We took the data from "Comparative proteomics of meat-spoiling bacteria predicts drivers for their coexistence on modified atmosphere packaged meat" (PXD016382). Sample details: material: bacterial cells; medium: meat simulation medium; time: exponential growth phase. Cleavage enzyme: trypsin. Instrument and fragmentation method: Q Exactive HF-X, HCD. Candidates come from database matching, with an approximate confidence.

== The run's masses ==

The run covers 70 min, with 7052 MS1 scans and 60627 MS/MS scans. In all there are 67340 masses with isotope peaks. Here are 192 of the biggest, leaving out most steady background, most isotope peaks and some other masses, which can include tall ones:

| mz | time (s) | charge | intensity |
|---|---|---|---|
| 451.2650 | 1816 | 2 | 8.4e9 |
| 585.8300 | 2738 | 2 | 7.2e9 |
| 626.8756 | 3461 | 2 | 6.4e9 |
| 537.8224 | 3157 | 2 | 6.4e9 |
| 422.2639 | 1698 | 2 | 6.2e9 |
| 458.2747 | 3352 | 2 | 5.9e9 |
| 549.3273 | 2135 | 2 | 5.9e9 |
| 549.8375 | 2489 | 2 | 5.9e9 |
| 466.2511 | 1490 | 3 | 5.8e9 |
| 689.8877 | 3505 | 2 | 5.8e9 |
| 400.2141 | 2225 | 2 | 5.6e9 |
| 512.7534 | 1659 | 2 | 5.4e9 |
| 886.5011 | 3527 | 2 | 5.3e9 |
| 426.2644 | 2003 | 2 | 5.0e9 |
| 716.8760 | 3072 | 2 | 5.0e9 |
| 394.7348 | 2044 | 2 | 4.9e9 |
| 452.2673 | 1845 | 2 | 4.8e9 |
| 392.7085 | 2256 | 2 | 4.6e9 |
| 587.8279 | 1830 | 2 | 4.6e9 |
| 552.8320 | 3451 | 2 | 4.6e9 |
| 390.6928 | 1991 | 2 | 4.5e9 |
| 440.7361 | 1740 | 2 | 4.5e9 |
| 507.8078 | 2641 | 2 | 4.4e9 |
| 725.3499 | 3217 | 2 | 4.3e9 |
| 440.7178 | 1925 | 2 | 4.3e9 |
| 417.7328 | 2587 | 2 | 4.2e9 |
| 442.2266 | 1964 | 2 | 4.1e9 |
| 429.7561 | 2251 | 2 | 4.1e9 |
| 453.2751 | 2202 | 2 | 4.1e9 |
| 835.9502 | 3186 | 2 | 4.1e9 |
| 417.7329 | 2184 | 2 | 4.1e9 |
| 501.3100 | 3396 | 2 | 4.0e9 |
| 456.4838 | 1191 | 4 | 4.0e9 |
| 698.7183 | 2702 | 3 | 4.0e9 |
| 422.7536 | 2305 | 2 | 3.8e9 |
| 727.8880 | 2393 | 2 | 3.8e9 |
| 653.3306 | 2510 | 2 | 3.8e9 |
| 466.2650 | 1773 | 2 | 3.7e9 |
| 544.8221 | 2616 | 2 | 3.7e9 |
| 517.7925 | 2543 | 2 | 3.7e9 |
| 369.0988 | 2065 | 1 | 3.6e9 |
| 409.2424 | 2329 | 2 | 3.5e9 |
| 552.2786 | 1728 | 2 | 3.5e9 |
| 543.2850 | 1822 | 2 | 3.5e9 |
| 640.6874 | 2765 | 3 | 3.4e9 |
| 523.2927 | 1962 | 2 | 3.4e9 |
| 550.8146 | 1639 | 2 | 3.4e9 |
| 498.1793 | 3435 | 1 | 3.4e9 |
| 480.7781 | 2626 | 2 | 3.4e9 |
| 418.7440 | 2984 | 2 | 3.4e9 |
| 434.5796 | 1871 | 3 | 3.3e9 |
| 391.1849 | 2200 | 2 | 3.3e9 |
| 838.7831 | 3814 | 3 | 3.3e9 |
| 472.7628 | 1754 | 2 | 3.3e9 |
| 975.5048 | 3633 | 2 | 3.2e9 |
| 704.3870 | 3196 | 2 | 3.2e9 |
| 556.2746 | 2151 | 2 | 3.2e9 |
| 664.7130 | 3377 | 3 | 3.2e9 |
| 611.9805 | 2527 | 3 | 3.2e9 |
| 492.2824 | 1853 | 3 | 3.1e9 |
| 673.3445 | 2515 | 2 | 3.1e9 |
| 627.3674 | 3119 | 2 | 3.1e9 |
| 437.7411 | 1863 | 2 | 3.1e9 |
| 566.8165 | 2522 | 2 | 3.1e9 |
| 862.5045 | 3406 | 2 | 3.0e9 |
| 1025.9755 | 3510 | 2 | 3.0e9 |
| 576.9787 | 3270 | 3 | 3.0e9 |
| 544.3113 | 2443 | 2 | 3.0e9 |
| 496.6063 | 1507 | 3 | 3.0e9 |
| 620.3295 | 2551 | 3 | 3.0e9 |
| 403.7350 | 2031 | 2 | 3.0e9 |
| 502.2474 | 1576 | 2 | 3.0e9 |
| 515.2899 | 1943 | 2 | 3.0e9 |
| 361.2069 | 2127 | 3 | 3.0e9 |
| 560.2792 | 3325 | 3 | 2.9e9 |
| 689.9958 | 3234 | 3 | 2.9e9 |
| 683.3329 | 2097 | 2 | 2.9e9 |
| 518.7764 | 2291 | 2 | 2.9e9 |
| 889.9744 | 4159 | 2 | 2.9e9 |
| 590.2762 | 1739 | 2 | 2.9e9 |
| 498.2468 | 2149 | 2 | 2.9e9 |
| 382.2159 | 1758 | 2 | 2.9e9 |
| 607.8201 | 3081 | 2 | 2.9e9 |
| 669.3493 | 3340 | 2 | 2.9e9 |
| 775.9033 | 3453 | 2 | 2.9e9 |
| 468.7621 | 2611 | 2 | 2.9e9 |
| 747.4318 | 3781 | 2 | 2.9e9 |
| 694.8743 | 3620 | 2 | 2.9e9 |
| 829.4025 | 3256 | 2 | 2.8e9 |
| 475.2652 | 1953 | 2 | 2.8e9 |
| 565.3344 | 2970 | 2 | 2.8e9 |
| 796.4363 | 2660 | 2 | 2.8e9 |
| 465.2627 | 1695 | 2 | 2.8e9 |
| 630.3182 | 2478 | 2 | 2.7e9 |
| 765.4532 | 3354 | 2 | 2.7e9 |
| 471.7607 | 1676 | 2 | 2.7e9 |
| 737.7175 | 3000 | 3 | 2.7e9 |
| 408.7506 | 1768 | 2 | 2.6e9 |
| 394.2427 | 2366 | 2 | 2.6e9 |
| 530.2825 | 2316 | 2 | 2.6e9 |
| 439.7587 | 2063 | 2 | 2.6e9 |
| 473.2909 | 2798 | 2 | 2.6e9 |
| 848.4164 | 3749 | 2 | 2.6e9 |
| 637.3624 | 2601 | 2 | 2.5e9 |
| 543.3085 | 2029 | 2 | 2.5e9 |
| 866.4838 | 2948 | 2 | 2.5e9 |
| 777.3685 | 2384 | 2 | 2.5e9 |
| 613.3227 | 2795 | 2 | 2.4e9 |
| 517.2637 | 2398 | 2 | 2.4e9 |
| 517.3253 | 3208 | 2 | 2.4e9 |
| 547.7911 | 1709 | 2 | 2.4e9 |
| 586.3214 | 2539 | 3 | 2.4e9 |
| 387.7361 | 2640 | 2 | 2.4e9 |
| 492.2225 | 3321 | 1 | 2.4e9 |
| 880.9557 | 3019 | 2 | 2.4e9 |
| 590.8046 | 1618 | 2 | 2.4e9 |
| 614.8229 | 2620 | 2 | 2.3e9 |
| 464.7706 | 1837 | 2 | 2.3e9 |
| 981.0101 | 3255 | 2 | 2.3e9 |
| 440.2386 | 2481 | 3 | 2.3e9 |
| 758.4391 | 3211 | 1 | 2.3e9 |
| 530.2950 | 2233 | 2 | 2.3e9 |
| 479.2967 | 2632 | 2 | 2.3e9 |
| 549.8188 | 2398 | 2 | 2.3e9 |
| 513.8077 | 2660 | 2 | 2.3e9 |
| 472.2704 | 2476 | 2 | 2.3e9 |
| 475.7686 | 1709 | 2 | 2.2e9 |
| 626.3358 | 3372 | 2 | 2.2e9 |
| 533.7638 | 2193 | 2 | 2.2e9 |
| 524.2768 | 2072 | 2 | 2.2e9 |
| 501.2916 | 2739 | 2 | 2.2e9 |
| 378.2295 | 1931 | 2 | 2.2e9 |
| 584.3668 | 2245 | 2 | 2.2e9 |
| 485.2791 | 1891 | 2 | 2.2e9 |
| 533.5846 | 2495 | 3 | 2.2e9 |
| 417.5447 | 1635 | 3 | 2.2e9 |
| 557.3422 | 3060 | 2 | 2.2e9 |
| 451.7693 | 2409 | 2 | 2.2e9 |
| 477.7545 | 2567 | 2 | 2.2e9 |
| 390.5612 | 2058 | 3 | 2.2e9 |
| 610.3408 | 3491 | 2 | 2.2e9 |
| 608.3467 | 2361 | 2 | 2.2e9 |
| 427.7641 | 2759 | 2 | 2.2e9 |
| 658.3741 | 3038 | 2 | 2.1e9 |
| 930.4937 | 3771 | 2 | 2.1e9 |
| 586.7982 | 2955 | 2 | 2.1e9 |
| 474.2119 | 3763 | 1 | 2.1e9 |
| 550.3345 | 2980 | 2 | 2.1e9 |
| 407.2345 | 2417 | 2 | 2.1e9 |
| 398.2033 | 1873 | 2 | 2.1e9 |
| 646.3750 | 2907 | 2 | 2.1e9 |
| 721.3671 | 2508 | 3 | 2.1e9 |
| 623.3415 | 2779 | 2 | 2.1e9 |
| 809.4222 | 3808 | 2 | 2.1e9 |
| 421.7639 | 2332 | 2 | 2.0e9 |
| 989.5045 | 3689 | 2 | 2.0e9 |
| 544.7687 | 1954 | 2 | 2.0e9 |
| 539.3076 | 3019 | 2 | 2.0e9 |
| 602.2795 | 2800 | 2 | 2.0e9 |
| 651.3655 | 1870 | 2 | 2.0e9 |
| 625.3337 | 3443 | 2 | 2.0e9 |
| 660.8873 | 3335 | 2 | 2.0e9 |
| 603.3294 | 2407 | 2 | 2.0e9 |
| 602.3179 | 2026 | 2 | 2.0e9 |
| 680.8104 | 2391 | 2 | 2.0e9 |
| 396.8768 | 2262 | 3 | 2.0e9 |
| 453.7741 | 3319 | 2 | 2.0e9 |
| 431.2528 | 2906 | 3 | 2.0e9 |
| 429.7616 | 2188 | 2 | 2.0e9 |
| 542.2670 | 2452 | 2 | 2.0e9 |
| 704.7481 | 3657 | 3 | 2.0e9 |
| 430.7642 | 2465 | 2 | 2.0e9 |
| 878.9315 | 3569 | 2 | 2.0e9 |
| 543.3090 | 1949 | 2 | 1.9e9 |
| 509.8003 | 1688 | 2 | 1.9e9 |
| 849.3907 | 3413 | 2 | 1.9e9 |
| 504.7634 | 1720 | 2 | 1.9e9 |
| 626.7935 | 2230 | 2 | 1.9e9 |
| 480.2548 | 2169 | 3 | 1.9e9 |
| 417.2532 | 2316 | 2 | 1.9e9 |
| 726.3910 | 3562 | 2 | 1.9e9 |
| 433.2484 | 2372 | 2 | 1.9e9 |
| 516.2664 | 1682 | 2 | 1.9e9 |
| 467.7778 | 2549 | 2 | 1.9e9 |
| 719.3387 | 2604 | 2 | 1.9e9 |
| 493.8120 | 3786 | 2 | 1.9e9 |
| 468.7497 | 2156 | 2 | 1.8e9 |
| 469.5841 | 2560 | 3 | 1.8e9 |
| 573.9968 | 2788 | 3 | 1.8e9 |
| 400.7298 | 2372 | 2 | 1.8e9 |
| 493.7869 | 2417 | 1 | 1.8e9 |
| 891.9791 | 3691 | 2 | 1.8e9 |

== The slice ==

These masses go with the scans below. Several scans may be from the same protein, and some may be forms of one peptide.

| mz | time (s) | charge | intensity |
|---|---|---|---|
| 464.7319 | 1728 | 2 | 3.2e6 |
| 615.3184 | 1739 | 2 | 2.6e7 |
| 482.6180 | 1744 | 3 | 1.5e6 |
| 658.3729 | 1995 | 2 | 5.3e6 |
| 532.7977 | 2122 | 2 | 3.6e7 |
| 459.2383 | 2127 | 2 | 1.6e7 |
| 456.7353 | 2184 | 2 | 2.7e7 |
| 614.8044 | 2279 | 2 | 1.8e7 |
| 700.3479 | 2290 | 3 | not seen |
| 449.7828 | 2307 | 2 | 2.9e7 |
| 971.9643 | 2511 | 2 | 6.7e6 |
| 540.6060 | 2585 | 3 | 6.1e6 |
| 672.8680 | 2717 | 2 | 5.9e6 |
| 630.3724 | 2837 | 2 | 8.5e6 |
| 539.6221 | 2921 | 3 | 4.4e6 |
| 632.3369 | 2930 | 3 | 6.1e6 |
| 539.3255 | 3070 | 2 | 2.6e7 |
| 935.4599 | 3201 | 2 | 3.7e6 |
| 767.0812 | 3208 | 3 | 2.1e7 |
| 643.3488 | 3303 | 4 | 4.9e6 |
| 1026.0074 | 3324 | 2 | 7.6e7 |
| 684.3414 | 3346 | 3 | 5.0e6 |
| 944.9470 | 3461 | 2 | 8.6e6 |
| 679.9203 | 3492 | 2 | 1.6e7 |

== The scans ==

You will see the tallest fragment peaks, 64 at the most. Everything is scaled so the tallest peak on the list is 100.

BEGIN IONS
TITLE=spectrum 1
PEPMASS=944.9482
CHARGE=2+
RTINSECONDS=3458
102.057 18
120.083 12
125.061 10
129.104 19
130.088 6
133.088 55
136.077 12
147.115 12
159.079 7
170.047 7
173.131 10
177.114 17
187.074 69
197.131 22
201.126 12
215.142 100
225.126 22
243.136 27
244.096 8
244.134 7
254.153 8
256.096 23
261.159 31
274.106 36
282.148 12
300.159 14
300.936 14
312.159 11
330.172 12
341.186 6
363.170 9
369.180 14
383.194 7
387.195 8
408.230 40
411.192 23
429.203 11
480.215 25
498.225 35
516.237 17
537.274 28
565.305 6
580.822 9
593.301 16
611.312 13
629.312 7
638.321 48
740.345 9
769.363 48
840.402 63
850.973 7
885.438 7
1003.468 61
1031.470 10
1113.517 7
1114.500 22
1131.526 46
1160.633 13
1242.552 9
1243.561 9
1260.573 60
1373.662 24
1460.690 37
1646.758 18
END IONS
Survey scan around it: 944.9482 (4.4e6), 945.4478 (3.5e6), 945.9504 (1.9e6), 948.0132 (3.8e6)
Hits:
1) EIGESLEQYAMTEFNK: 99%
Explained peaks: 102.057 is a1; 120.083 is imm. F; 129.104 is y1-18; 130.088 is y1-17; 136.077 is imm. Y; 147.115 is y1; 159.079 is internal-GE-28; 173.131 is internal-SL-28; 187.074 is internal-GE; 201.126 is internal-SL; 215.142 is a2; 225.126 is b2-18; 243.136 is b2; 244.134 is y2-17; 256.096 is internal-GES-18; 261.159 is y2; 274.106 is internal-GES; 282.148 is b3-18; 300.159 is b3; 312.159 is internal-ESL-18; 330.172 is internal-ESL; 363.170 is internal-QYA; 387.195 is internal-IGES; 408.230 is y3; 411.192 is b4-18; 429.203 is b4; 498.225 is b5-18; 516.237 is b5; 537.274 is y4; 611.312 is b6-18; 638.321 is y5; 769.363 is y6; 840.402 is y7; 1003.468 is y8; 1113.517 is y9-18; 1114.500 is y9-17; 1131.526 is y9; 1242.552 is y10-18; 1243.561 is y10-18 isotope; 1260.573 is y10; 1373.662 is y11; 1460.690 is y12; 1646.758 is y14

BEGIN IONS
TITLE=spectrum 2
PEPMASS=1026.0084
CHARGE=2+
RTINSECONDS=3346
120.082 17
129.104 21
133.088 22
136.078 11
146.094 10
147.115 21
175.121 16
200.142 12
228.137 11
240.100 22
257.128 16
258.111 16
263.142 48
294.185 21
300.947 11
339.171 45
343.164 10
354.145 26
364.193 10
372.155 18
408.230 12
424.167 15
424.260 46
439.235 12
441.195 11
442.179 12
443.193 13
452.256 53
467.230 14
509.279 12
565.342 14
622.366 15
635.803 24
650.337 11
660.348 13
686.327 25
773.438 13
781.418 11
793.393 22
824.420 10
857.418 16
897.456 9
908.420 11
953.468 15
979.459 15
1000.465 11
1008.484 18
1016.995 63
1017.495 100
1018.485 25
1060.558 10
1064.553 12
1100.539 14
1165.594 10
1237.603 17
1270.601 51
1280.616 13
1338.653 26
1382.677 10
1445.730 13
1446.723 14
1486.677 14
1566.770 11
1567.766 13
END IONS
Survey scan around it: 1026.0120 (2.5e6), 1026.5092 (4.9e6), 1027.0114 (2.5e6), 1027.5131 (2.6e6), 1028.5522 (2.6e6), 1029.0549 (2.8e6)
Hits:
1) EQNIDITHFESDLTNFK: 90%
Explained peaks: 120.082 is imm. F; 129.104 is y1-18; 147.115 is y1; 240.100 is b2-18; 258.111 is b2; 294.185 is y2; 343.164 is internal-NID; 354.145 is b3-18; 372.155 is b3; 408.230 is y3; 467.230 is b4-18; 509.279 is y4; 622.366 is y5; 824.420 is y7; 897.456 is y15^2+; 953.468 is y8; 1016.995 is precursor-18^2+; 1017.495 is precursor-17^2+; 1100.539 is y9; 1237.603 is y10; 1338.653 is y11; 1566.770 is y13; 1567.766 is y13 isotope

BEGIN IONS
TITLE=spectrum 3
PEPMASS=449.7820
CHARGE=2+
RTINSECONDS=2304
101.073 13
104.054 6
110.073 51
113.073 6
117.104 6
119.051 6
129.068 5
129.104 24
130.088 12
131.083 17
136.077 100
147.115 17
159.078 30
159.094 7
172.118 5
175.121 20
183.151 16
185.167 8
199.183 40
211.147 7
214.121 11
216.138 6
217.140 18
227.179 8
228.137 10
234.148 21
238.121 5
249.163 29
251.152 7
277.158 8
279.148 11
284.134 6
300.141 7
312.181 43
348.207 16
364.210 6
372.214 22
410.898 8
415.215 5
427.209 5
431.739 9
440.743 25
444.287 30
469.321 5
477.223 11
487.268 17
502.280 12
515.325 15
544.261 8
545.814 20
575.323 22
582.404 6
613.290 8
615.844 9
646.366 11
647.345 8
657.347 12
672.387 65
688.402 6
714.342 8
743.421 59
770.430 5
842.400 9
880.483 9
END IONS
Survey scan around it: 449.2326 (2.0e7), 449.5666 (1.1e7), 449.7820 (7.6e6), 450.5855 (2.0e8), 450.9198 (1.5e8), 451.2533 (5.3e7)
Hits:
1) LIGLQAQR: 90%
Explained peaks: 175.121 is y1; 199.183 is a2; 227.179 is b2; 502.280 is y4; 672.387 is y6

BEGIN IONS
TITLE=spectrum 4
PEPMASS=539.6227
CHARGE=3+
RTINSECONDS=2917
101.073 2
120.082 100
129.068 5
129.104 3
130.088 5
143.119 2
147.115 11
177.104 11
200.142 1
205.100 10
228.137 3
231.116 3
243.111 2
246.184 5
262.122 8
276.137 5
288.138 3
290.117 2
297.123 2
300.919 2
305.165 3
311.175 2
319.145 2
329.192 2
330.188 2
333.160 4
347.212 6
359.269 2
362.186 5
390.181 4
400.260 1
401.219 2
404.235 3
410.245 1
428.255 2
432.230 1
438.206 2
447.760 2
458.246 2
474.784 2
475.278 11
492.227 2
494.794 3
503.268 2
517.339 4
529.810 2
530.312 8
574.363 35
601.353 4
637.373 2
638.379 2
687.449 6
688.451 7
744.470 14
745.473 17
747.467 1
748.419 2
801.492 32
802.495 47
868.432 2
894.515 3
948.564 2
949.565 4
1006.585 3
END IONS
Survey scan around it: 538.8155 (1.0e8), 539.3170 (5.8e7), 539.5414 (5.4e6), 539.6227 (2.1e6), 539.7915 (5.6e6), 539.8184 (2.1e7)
Hits:
1) IRPYAFPNAYFEK at M+1: 40%
Explained peaks: 120.082 is imm. F; 129.104 is y1-18; 130.088 is y1-17; 147.115 is y1; 530.312 is b4; 601.353 is b5; 748.419 is b6; 868.432 is y7

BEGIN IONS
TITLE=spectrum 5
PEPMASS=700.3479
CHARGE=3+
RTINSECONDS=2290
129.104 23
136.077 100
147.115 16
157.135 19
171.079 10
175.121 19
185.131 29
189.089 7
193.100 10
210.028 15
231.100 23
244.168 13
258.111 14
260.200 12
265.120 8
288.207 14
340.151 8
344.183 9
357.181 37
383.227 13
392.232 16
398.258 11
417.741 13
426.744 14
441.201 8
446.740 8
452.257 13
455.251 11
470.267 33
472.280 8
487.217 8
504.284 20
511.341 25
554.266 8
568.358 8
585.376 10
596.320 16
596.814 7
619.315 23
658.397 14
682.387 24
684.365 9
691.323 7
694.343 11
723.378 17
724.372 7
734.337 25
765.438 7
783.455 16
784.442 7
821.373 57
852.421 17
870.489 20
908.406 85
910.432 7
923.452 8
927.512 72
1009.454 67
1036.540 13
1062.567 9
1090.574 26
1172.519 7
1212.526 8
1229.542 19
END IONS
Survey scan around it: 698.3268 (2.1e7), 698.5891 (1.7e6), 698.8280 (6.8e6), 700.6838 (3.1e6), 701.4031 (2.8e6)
Hits:
1) RQLIGNTSGYTSSDDSELR: 99%
Explained peaks: 136.077 is imm. Y; 171.079 is internal-TS-18; 175.121 is y1; 189.089 is internal-TS; 265.120 is internal-YT; 288.207 is y2; 383.227 is b7-18^2+; 392.232 is b7^2+; 398.258 is b3; 426.744 is b8-18^2+; 455.251 is b9-18^2+; 504.284 is y4; 511.341 is b4; 568.358 is b5; 596.320 is b11^2+; 619.315 is y5; 694.343 is precursor-18^3+; 734.337 is y6; 783.455 is b7; 821.373 is y7; 870.489 is b8; 908.406 is y8; 927.512 is b9; 1009.454 is y9; 1090.574 is b10; 1172.519 is y10; 1212.526 is y11-17; 1229.542 is y11

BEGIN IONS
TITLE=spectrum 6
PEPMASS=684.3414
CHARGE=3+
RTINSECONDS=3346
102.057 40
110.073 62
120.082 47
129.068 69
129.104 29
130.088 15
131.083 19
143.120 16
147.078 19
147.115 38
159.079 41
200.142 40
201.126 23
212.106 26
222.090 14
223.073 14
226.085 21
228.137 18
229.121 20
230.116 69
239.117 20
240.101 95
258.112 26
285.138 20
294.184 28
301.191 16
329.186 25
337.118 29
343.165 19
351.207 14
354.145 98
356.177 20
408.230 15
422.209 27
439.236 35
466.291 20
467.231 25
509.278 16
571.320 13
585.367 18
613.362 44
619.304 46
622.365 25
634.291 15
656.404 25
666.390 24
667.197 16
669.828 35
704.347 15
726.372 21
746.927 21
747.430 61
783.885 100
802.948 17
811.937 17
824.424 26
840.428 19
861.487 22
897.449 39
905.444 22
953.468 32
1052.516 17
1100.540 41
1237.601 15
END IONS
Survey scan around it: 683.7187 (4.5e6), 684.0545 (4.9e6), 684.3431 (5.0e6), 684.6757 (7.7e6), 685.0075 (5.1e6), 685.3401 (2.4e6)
Same neutral mass as scan 2, at another charge and at about the same time. Recurring here: scan 2's y3, y4, y5, y7, y8, y9, y10 and y15^2+.
Hits:
1) EQNIDITHFESDLTNFK: 90%
Explained peaks: 102.057 is a1; 110.073 is imm. H; 120.082 is imm. F; 129.104 is y1-18; 130.088 is y1-17; 147.115 is y1; 200.142 is internal-NI-28; 201.126 is internal-ID-28; 228.137 is internal-NI; 229.121 is internal-ID; 230.116 is a2; 239.117 is internal-TH; 240.101 is b2-18; 258.112 is b2; 285.138 is internal-HF; 294.184 is y2; 329.186 is internal-LTN; 343.165 is internal-NID; 354.145 is b3-18; 408.230 is y3; 467.231 is b4-18; 509.278 is y4; 619.304 is y10^2+; 622.365 is y5; 669.828 is y11^2+; 726.372 is y12^2+; 783.885 is y13^2+; 824.424 is y7; 840.428 is y14^2+; 897.449 is y15^2+; 953.468 is y8; 1100.540 is y9; 1237.601 is y10

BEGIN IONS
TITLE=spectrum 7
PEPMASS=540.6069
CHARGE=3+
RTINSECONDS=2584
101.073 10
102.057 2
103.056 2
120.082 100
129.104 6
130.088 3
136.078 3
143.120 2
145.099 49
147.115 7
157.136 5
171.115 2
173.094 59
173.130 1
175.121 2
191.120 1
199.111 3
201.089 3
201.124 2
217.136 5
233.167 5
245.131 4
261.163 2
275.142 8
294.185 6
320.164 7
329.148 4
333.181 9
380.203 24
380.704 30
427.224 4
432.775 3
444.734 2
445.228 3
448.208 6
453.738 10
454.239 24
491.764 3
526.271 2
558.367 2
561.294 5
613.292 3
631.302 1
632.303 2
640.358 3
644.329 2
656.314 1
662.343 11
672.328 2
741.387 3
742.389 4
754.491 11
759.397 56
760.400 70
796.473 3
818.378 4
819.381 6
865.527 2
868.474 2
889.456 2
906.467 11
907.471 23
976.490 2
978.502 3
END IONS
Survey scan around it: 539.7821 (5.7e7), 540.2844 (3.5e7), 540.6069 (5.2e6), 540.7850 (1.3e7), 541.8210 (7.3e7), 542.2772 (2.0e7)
Hits: unassigned

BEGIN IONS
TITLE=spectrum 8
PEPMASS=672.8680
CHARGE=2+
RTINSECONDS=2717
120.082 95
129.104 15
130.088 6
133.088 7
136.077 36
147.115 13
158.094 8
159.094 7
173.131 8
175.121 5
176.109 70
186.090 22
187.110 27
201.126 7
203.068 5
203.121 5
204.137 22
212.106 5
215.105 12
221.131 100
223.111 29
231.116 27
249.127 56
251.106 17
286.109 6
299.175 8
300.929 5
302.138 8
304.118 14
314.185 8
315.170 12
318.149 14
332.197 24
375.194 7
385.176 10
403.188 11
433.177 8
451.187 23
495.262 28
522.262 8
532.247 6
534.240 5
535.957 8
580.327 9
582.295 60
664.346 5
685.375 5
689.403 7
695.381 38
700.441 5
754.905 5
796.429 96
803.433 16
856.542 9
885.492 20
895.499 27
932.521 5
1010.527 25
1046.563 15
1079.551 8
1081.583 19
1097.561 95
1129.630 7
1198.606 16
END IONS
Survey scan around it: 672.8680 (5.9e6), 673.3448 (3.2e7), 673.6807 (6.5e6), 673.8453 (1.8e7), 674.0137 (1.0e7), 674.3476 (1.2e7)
Hits:
1) NAIDEIDKSIAR: 90%
Explained peaks: 158.094 is a2; 175.121 is y1; 186.090 is b2; 299.175 is b3; 580.327 is y10^2+; 689.403 is y6; 1046.563 is y9
Probable co-eluting peptide: FTSDVTLSYQGK (2+), giving 147.115 is y1; 204.137 is y2; 249.127 is b2; 332.197 is y3; 451.187 is b4; 495.262 is y4; 582.295 is y5; 695.381 is y6; 796.429 is y7; 895.499 is y8; 1010.527 is y9; 1097.561 is y10; 1198.606 is y11

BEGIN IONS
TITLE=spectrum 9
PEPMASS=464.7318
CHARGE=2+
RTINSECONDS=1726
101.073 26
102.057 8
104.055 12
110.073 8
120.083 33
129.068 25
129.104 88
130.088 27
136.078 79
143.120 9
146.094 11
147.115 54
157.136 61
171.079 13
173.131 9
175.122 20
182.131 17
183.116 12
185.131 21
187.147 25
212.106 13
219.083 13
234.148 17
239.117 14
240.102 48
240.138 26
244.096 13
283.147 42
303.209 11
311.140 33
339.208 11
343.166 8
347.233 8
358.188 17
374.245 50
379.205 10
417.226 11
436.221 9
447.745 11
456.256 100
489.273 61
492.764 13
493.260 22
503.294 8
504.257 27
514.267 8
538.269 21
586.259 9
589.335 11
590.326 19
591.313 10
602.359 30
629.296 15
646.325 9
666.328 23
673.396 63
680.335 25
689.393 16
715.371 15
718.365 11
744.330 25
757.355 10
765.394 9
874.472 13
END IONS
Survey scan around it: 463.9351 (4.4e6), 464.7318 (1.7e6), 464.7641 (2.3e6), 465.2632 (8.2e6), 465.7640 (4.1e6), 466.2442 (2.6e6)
Hits:
1) ALSAYM(+15.99)EK: 85%
Explained peaks: 102.057 is imm. E; 104.055 is imm. M; 130.088 is y1-17; 136.078 is imm. Y; 147.115 is y1; 157.136 is a2; 185.131 is b2; 586.259 is y4; 744.330 is y6

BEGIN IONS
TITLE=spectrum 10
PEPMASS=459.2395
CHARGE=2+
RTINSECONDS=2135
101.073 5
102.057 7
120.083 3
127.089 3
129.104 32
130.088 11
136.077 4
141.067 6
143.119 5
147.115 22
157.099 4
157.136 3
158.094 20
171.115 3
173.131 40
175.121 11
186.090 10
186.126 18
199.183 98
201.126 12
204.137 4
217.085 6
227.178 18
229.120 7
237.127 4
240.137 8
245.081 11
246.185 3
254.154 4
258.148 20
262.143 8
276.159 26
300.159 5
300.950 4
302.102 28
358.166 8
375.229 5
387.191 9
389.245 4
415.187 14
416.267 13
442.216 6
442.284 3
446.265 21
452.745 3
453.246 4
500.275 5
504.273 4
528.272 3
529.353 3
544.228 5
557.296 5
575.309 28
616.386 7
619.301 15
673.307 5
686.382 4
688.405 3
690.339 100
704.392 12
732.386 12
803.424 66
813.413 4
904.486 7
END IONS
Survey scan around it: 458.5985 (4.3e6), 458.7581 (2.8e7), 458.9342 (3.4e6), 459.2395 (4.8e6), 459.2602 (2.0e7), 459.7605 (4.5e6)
Relative to scan 8, the neutral mass is about 427.26 Da lighter. The peaks in common include that scan's b2. Moved by the same mass: scan 8's y6 to 262.143 (y2 here), y9 to 619.301 (y5 here).
Hits:
1) NAIDEIDK: 99%
Explained peaks: 102.057 is imm. E; 129.104 is y1-18; 130.088 is y1-17; 147.115 is y1; 158.094 is a2; 186.090 is b2; 262.143 is y2; 300.159 is internal-AID; 358.166 is internal-IDE; 375.229 is y3; 504.273 is y4; 619.301 is y5; 732.386 is y6; 803.424 is y7
Probable co-eluting peptide: TVGVISEDKIQGK (3+), giving 201.126 is b2; 204.137 is y2; 258.148 is b3; 686.382 is b7; 688.405 is y6; 904.486 is y8

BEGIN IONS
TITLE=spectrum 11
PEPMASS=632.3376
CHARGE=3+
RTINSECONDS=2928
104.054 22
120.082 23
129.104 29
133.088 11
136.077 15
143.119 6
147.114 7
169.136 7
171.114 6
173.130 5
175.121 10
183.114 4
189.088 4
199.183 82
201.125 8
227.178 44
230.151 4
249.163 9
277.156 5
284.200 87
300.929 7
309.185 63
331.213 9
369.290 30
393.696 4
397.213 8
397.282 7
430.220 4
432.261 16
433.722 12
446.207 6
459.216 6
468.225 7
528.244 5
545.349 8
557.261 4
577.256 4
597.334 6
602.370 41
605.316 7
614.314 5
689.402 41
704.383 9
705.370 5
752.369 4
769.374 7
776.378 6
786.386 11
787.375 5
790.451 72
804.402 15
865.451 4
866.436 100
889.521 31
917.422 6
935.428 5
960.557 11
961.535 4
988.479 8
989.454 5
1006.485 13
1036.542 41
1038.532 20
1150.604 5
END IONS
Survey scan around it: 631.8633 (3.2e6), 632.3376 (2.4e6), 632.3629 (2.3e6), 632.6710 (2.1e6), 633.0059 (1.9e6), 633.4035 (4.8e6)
Hits:
1) ETKPSFNMAVTSGLTGVR: 99%
Explained peaks: 104.054 is imm. M; 120.082 is imm. F; 175.121 is y1; 331.213 is y3; 393.696 is b7-18^2+; 432.261 is y4; 446.207 is internal-PSFN; 459.216 is b8-18^2+; 468.225 is b8^2+; 545.349 is y5; 602.370 is y6; 689.402 is y7; 786.386 is b7-18; 787.375 is b7-17; 790.451 is y8; 804.402 is b7; 889.521 is y9; 917.422 is b8-18; 960.557 is y10; 989.454 is b9-17; 1006.485 is b9

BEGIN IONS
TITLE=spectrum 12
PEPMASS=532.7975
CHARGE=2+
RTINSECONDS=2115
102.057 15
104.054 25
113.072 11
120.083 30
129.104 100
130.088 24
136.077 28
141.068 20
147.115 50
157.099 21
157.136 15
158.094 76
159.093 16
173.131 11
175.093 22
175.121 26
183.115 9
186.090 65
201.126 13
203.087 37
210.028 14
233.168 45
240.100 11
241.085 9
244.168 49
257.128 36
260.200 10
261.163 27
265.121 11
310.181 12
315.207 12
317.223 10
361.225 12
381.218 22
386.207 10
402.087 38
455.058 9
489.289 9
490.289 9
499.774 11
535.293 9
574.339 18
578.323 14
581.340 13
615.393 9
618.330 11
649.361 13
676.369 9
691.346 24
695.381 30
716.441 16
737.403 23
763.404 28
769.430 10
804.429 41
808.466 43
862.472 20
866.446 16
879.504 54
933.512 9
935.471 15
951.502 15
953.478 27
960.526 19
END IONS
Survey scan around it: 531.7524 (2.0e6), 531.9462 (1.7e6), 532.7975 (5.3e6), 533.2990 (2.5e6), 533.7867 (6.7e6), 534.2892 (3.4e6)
Hits:
1) NAALNTVAYK: 99%
Explained peaks: 129.104 is y1-18; 130.088 is y1-17; 136.077 is imm. Y; 147.115 is y1; 158.094 is a2; 186.090 is b2; 240.100 is b3-17; 257.128 is b3; 310.181 is y2; 381.218 is y3; 386.207 is internal-NTVA; 581.340 is y5; 695.381 is y6; 737.403 is b8-18; 808.466 is y7; 862.472 is y8-17; 879.504 is y8; 933.512 is y9-17

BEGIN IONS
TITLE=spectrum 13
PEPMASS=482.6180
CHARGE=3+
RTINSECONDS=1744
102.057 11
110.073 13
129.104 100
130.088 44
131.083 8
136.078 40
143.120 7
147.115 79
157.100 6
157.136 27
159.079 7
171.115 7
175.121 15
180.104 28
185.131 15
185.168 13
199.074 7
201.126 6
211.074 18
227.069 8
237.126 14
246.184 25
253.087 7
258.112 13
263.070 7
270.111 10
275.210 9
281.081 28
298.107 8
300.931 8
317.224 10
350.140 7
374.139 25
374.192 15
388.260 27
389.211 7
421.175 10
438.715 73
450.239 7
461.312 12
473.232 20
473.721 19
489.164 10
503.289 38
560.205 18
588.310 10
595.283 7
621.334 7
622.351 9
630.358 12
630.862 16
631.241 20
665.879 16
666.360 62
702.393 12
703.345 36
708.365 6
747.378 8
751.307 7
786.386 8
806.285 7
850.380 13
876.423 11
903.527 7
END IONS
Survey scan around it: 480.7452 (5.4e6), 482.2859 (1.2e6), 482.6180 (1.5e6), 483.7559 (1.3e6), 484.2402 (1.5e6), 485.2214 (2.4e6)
Hits:
1) LANNKLDDVSVKK at M+2: 99%
Explained peaks: 129.104 is y1-18; 130.088 is y1-17; 147.115 is y1; 157.136 is a2; 185.131 is b2; 275.210 is y2; 461.312 is y4; 630.358 is y11^2+; 630.862 is y11^2+ isotope; 665.879 is y12^2+; 903.527 is y8

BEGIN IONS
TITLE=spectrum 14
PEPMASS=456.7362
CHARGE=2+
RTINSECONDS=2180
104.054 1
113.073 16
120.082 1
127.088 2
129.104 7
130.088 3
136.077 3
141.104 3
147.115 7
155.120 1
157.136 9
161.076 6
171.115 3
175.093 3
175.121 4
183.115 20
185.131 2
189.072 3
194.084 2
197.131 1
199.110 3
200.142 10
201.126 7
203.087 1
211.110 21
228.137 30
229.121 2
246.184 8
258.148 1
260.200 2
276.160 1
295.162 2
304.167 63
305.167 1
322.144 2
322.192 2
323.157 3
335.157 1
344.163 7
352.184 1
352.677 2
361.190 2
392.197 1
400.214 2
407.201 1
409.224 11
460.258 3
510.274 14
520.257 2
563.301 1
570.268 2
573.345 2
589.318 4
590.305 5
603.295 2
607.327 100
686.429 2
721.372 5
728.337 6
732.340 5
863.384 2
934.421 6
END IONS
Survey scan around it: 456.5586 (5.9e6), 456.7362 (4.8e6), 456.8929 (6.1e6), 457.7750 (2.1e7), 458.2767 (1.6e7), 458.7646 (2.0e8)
Compared with scan 9, the neutral mass is about 15.99 Da lighter. Recurring here: that scan's b2 and y1. Moved by the same mass: that scan's y4 to 570.268, y6 to 728.337.
Hits:
1) ALSAYMEK: 90%
Explained peaks: 104.054 is imm. M; 129.104 is y1-18; 130.088 is y1-17; 136.077 is imm. Y; 147.115 is y1; 157.136 is a2; 185.131 is b2; 258.148 is y2-18; 276.160 is y2; 407.201 is y3; 570.268 is y4; 728.337 is y6

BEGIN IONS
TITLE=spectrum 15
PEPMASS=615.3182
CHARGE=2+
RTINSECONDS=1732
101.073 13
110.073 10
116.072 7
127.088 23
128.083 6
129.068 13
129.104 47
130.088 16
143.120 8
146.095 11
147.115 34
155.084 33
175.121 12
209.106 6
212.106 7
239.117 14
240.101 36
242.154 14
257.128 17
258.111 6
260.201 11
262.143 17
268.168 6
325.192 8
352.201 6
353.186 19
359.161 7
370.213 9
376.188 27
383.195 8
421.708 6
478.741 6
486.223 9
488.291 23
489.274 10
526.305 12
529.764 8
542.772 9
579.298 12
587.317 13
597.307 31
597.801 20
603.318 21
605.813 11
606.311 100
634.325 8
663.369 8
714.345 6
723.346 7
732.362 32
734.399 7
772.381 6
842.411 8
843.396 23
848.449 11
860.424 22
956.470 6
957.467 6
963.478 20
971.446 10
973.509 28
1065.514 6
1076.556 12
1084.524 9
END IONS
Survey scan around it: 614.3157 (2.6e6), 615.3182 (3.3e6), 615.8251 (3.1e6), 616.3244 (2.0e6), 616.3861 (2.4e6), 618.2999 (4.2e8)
Hits:
1) QQLQENINDK: 99%
Explained peaks: 101.073 is a1; 129.104 is y1-18; 130.088 is y1-17; 147.115 is y1; 239.117 is b2-18; 240.101 is b2-17; 242.154 is internal-QL; 257.128 is b2; 258.111 is internal-QE; 262.143 is y2; 352.201 is b3-18; 353.186 is b3-17; 359.161 is y3-17; 370.213 is b3; 376.188 is y3; 421.708 is y7-18^2+; 478.741 is y8-17^2+; 489.274 is y4; 542.772 is y9-17^2+; 603.318 is y5; 606.311 is precursor-18^2+; 714.345 is y6-18; 723.346 is b6-18; 732.362 is y6; 842.411 is y7-18; 843.396 is y7-17; 860.424 is y7; 973.509 is y8; 1065.514 is b9-18

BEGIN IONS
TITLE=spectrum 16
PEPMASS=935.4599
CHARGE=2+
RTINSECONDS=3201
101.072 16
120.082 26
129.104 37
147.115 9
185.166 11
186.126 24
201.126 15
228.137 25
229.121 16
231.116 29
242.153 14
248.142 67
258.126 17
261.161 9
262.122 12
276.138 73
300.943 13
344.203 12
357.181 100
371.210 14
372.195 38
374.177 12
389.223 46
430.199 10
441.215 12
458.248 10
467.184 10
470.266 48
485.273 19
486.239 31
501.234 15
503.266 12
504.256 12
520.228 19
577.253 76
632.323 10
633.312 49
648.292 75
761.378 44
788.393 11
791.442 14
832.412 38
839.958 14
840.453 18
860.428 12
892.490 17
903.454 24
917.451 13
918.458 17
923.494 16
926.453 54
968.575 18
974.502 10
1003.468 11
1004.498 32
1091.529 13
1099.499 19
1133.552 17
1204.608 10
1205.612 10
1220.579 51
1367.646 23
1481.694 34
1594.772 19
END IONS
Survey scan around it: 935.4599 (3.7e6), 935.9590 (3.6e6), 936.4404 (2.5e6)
Hits:
1) QFINFSETAALAGKDEE: 99%
Explained peaks: 101.072 is a1; 120.082 is imm. F; 186.126 is internal-GK; 228.137 is internal-IN; 242.153 is internal-LAG; 248.142 is a2; 258.126 is b2-18; 261.161 is internal-FI; 262.122 is internal-NF; 276.138 is b2; 371.210 is b3-18; 372.195 is b3-17; 389.223 is b3; 430.199 is internal-GKDE; 486.239 is b4-17; 503.266 is b4; 520.228 is y4; 577.253 is y5; 632.323 is b5-18; 633.312 is b5-17; 648.292 is y6; 761.378 is y7; 832.412 is y8; 903.454 is y9; 926.453 is precursor-18^2+; 1004.498 is y10; 1091.529 is b10-18; 1133.552 is y11; 1204.608 is b11-18; 1205.612 is b11-17; 1220.579 is y12; 1367.646 is y13; 1481.694 is y14; 1594.772 is y15

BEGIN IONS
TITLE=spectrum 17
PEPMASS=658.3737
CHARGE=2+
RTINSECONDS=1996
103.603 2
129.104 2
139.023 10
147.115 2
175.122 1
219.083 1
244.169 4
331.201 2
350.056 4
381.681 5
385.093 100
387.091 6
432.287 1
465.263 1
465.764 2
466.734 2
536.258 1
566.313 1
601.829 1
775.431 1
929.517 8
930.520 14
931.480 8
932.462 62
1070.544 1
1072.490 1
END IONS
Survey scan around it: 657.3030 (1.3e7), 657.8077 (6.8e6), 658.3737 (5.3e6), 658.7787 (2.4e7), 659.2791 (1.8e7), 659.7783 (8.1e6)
Hits:
1) LANNKLDDVSVK: 90%
Explained peaks: 129.104 is y1-18; 147.115 is y1; 432.287 is y4; 566.313 is y10^2+; 601.829 is y11^2+; 775.431 is y7

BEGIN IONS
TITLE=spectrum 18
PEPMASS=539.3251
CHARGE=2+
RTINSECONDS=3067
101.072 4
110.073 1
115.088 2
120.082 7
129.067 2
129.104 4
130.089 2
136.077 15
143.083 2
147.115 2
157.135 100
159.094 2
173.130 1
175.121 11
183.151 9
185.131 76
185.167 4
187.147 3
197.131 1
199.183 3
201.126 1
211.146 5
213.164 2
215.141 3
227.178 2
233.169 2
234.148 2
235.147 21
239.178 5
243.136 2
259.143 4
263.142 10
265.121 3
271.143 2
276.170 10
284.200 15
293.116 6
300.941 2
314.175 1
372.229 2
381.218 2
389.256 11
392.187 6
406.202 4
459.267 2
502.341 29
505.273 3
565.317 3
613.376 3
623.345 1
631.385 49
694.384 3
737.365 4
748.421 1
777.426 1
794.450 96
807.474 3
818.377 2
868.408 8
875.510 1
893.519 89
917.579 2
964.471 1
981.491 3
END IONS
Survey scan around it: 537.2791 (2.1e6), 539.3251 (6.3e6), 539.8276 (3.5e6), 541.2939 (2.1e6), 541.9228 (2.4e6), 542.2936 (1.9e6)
Hits:
1) AIVYELITR: 99%
Explained peaks: 136.077 is imm. Y; 157.135 is a2; 175.121 is y1; 185.131 is b2; 185.167 is internal-IV-28; 187.147 is internal-IT-28; 197.131 is internal-IT-18; 199.183 is internal-LI-28; 213.164 is internal-IV; 215.141 is internal-IT; 227.178 is internal-LI; 235.147 is internal-VY-28; 243.136 is internal-EL; 259.143 is y2-17; 263.142 is internal-VY; 265.121 is internal-YE-28; 276.170 is y2; 284.200 is b3; 293.116 is internal-YE; 372.229 is y3-17; 389.256 is y3; 392.187 is internal-VYE; 406.202 is internal-YEL; 502.341 is y4; 505.273 is internal-IVYE; 613.376 is y5-18; 631.385 is y5; 777.426 is y6-17; 794.450 is y6; 875.510 is y7-18; 893.519 is y7
Probable co-eluting peptide: AAQLAEIFSK (2+), giving 143.083 is b2; 147.115 is y1; 234.148 is y2; 271.143 is b3; 381.218 is y3; 623.345 is y5; 694.384 is y6; 807.474 is y7

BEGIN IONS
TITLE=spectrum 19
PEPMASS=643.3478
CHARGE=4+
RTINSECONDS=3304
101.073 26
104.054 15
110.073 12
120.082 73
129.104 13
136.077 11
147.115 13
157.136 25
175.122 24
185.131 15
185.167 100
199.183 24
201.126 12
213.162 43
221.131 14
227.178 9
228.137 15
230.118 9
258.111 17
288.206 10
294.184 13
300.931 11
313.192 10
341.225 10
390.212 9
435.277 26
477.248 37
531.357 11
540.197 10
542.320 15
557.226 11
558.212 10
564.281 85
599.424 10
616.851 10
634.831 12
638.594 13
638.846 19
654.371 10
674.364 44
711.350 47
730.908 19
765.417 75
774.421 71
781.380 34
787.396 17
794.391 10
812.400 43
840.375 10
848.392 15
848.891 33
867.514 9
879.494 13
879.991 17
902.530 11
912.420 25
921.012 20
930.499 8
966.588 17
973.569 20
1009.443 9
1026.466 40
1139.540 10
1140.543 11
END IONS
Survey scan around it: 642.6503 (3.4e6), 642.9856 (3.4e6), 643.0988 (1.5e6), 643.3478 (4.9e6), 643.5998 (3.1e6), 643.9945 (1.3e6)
Hits:
1) DRLQQLLVHEDISPLTFSSQSR at M+1: 99%
Explained peaks: 101.073 is imm. Q; 110.073 is imm. H; 120.082 is imm. F; 175.122 is y1; 185.167 is internal-LV-28; 199.183 is internal-LL-28; 201.126 is internal-IS; 213.162 is internal-LV; 227.178 is internal-LL; 390.212 is y3; 477.248 is y4; 564.281 is y5; 616.851 is b10^2+; 638.594 is precursor-18^4+; 638.846 is precursor-17^4+; 674.364 is b11^2+; 711.350 is y6; 730.908 is b12^2+; 765.417 is b13-18^2+; 774.421 is b13^2+; 794.391 is y7-18; 812.400 is y7; 867.514 is b7; 879.494 is b15^2+; 879.991 is b15^2+ isotope; 921.012 is b16-18^2+; 966.588 is b8

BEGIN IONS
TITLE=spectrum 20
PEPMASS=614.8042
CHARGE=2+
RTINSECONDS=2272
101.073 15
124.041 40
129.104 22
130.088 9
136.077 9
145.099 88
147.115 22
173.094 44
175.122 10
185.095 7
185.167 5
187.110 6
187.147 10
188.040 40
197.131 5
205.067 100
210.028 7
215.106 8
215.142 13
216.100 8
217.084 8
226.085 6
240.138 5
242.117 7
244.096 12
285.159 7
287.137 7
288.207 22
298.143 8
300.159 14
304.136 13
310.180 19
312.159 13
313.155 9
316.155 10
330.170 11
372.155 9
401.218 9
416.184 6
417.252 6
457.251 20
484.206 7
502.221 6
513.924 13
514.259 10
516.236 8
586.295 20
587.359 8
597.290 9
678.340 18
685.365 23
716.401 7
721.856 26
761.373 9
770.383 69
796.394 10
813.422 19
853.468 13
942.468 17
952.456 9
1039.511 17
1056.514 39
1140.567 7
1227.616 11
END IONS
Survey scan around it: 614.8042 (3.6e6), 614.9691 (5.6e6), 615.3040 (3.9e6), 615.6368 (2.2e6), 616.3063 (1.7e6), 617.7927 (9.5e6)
Hits:
1) TANEQVEFYK: 99%
Explained peaks: 101.073 is imm. Q; 129.104 is y1-18; 130.088 is y1-17; 136.077 is imm. Y; 145.099 is a2; 147.115 is y1; 173.094 is b2; 287.137 is b3; 310.180 is y2; 372.155 is internal-NEQ; 416.184 is b4; 457.251 is y3; 586.295 is y4; 685.365 is y5; 796.394 is y6-17; 813.422 is y6; 942.468 is y7; 1056.514 is y8
Probable co-eluting peptide: GM(+15.99)VPSGASTGEHEAVELR (3+), giving 175.122 is y1; 205.067 is b2; 288.207 is y2; 304.136 is b3; 417.252 is y3; 587.359 is y5; 716.401 is y6; 853.468 is y7; 1227.616 is y11

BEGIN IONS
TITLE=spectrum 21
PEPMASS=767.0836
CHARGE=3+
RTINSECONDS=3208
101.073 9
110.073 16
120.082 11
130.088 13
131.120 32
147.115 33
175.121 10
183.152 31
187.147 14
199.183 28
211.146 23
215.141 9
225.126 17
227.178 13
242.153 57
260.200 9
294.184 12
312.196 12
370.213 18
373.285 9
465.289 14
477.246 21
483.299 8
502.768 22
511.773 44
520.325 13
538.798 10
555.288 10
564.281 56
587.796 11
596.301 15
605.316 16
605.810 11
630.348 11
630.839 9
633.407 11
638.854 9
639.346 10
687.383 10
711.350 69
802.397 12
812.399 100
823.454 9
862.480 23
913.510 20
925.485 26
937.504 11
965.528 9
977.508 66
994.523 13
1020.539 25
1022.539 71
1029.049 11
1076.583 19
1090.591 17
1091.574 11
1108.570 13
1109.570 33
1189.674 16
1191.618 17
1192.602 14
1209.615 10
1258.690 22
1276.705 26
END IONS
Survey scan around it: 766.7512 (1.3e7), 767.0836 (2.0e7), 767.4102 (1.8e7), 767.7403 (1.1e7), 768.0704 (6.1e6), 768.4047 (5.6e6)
Hits:
1) LQQLLVHEDISPLTFSSQSR at M+1: 99%
Explained peaks: 101.073 is imm. Q; 110.073 is imm. H; 120.082 is imm. F; 175.121 is y1; 183.152 is internal-PL-28; 187.147 is internal-LT-28; 199.183 is internal-LL-28; 211.146 is internal-PL; 215.141 is internal-LT; 225.126 is b2-17; 227.178 is internal-LL; 242.153 is b2; 294.184 is internal-PLT-18; 312.196 is internal-PLT; 370.213 is b3; 465.289 is b4-18; 477.246 is y4; 483.299 is b4; 502.768 is y9-18^2+; 511.773 is y9^2+; 538.798 is b9^2+; 555.288 is y10^2+; 564.281 is y5; 630.348 is b11-17^2+; 638.854 is b11^2+; 687.383 is b12^2+; 711.350 is y6; 802.397 is y14^2+; 812.399 is y7; 925.485 is y8; 1020.539 is y18-17^2+; 1022.539 is y9; 1029.049 is y18^2+; 1076.583 is b9; 1109.570 is y10; 1189.674 is b10; 1258.690 is b11-18; 1276.705 is b11

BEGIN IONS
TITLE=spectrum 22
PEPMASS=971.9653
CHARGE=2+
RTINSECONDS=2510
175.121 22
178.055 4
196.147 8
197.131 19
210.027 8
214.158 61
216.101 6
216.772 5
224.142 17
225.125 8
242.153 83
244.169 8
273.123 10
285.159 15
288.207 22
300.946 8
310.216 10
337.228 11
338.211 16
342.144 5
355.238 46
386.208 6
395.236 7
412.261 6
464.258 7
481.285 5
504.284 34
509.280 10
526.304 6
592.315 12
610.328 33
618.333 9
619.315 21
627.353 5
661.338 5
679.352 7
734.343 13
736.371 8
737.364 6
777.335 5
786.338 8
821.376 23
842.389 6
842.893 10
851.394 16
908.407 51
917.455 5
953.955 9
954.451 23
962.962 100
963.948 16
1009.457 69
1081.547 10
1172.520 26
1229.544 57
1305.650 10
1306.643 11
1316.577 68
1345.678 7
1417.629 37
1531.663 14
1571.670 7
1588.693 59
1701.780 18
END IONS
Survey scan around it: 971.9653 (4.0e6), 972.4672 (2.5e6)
Compared with scan 5, this peptide measures about 156.11 Da lighter. Shared peaks include scan 5's y4, y5, y6, y7, y8, y9, y10 and y11. Moved by the same mass: scan 5's b3 to 242.153 (b2 here), b4 to 355.238 (b3 here), b5 to 412.261 (b4 here), b7 to 627.353 (b6 here).
Hits:
1) QLIGNTSGYTSSDDSELR: 99%
Explained peaks: 175.121 is y1; 214.158 is a2; 216.101 is internal-NT; 224.142 is b2-18; 225.125 is b2-17; 242.153 is b2; 273.123 is internal-GNT; 285.159 is internal-IGN; 288.207 is y2; 337.228 is b3-18; 338.211 is b3-17; 355.238 is b3; 386.208 is internal-IGNT; 395.236 is b4-17; 412.261 is b4; 504.284 is y4; 509.280 is b5-17; 526.304 is b5; 610.328 is b6-17; 619.315 is y5; 627.353 is b6; 734.343 is y6; 786.338 is y15-17^2+; 821.376 is y7; 842.389 is y16-18^2+; 842.893 is y16-18^2+ isotope; 851.394 is y16^2+; 908.407 is y8; 917.455 is b9-17; 962.962 is precursor-18^2+; 1009.457 is y9; 1172.520 is y10; 1229.544 is y11; 1316.577 is y12; 1417.629 is y13; 1531.663 is y14; 1571.670 is y15-17; 1588.693 is y15; 1701.780 is y16

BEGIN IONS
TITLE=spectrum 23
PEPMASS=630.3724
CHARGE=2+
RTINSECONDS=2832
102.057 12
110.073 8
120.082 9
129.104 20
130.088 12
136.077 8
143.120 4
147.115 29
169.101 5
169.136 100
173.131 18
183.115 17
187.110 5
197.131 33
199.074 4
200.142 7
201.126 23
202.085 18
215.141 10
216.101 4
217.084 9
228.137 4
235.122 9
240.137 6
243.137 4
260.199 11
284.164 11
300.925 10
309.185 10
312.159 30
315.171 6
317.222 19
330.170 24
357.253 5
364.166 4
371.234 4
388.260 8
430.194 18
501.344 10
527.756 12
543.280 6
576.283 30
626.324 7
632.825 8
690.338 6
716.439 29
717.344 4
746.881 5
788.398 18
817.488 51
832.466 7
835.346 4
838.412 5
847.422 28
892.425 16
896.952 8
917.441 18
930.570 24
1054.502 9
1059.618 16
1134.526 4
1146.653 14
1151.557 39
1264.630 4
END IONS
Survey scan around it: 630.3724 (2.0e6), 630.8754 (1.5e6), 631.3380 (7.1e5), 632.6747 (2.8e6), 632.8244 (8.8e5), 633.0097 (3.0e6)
Hits:
1) LSELTSQLQLK: 99%
Explained peaks: 102.057 is imm. E; 129.104 is y1-18; 130.088 is y1-17; 147.115 is y1; 173.131 is a2; 183.115 is b2-18; 201.126 is b2; 260.199 is y2; 312.159 is b3-18; 330.170 is b3; 371.234 is y3-17; 388.260 is y3; 501.344 is y4; 716.439 is y6; 817.488 is y7; 930.570 is y8; 1059.618 is y9; 1146.653 is y10

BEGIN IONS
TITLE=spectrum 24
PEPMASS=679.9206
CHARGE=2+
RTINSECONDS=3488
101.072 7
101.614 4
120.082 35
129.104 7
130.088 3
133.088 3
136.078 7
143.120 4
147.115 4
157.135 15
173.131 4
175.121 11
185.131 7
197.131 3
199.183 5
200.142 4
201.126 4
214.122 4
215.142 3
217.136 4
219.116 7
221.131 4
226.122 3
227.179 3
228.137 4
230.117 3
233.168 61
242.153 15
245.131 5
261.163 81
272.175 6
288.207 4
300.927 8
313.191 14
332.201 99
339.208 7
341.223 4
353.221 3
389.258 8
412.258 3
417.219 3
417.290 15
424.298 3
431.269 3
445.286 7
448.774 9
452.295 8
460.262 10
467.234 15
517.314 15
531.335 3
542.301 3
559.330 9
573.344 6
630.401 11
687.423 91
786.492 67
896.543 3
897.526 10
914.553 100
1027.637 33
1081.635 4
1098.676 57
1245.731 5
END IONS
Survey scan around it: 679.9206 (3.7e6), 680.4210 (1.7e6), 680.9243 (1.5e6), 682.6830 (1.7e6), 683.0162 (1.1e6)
Hits:
1) IFAIQVGIQTLR: 99%
Explained peaks: 101.072 is imm. Q; 120.082 is imm. F; 157.135 is internal-AI-28; 175.121 is y1; 185.131 is internal-AI; 197.131 is internal-TL-18; 200.142 is internal-QV-28; 215.142 is internal-TL; 219.116 is internal-FA; 228.137 is internal-QV; 230.117 is internal-QT; 233.168 is a2; 242.153 is internal-IQ; 261.163 is b2; 288.207 is y2; 313.191 is internal-AIQ; 332.201 is b3; 341.223 is internal-IQV; 389.258 is y3; 412.258 is internal-AIQV; 417.290 is a4; 445.286 is b4; 448.774 is y8-18^2+; 460.262 is internal-FAIQ; 517.314 is y4; 573.344 is b5; 630.401 is y5; 687.423 is y6; 786.492 is y7; 896.543 is y8-18; 897.526 is y8-17; 914.553 is y8; 1027.637 is y9; 1098.676 is y10

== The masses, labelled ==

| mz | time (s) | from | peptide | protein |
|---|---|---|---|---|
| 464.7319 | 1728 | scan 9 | ALSAYM(+15.99)EK | Na+/H+ antiporter (A0AB35FXX4) |
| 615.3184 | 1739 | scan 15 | QQLQENINDK | DUF2130 domain-containing protein (A0AB35G1K9) |
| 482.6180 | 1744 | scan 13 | LANNKLDDVSVKK at M+2 | DUF2130 domain-containing protein (A0AB35G1K9) |
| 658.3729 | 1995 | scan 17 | LANNKLDDVSVK | DUF2130 domain-containing protein (A0AB35G1K9) |
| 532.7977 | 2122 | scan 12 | NAALNTVAYK | DUF2130 domain-containing protein (A0AB35G1K9) |
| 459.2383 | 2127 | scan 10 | NAIDEIDK | DUF2130 domain-containing protein (A0AB35G1K9) |
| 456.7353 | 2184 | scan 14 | ALSAYMEK | Na+/H+ antiporter (A0AB35FXX4) |
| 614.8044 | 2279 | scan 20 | TANEQVEFYK | DUF2130 domain-containing protein (A0AB35G1K9) |
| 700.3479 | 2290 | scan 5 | RQLIGNTSGYTSSDDSELR | Na+/H+ antiporter (A0AB35FXX4) |
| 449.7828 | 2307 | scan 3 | LIGLQAQR | Na+/H+ antiporter (A0AB35FXX4) |
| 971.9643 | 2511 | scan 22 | QLIGNTSGYTSSDDSELR | Na+/H+ antiporter (A0AB35FXX4) |
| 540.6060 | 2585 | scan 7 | unassigned | - |
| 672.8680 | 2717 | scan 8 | NAIDEIDKSIAR | DUF2130 domain-containing protein (A0AB35G1K9) |
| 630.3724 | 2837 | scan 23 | LSELTSQLQLK | DUF2130 domain-containing protein (A0AB35G1K9) |
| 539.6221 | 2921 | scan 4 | IRPYAFPNAYFEK at M+1 (only a guess) | DUF2130 domain-containing protein (A0AB35G1K9), if the peptide is right |
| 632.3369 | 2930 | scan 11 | ETKPSFNMAVTSGLTGVR | Na+/H+ antiporter (A0AB35FXX4) |
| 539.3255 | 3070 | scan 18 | AIVYELITR | Na+/H+ antiporter (A0AB35FXX4) |
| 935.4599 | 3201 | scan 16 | QFINFSETAALAGKDEE | Na+/H+ antiporter (A0AB35FXX4) |
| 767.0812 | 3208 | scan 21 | LQQLLVHEDISPLTFSSQSR at M+1 | Na+/H+ antiporter (A0AB35FXX4) |
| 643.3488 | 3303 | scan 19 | DRLQQLLVHEDISPLTFSSQSR at M+1 | Na+/H+ antiporter (A0AB35FXX4) |
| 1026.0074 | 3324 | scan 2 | EQNIDITHFESDLTNFK | DUF2130 domain-containing protein (A0AB35G1K9) |
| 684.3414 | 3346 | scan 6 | EQNIDITHFESDLTNFK | DUF2130 domain-containing protein (A0AB35G1K9) |
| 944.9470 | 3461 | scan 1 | EIGESLEQYAMTEFNK | DUF2130 domain-containing protein (A0AB35G1K9) |
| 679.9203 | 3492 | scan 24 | IFAIQVGIQTLR | Na+/H+ antiporter (A0AB35FXX4) |

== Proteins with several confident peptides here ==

- Scans 1, 2, 6, 8, 10, 12, 13, 15, 17, 20 and 23: 10 peptides of DUF2130 domain-containing protein (KII88_09170, A0AB35G1K9). These scans cover residues 79-88, 172-182, 203-212, 222-237, 356-365, 373-389, 405-416 and 433-445 of its 466 residues. Scan 4 may belong here too.
- Scans 3, 5, 9, 11, 14, 16, 18, 19, 21, 22 and 24: 10 peptides of Na+/H+ antiporter (KII88_03005, A0AB35FXX4). These scans cover residues 344-361, 446-457, 466-474, 484-532, 595-602 and 681-697 of its 697 residues.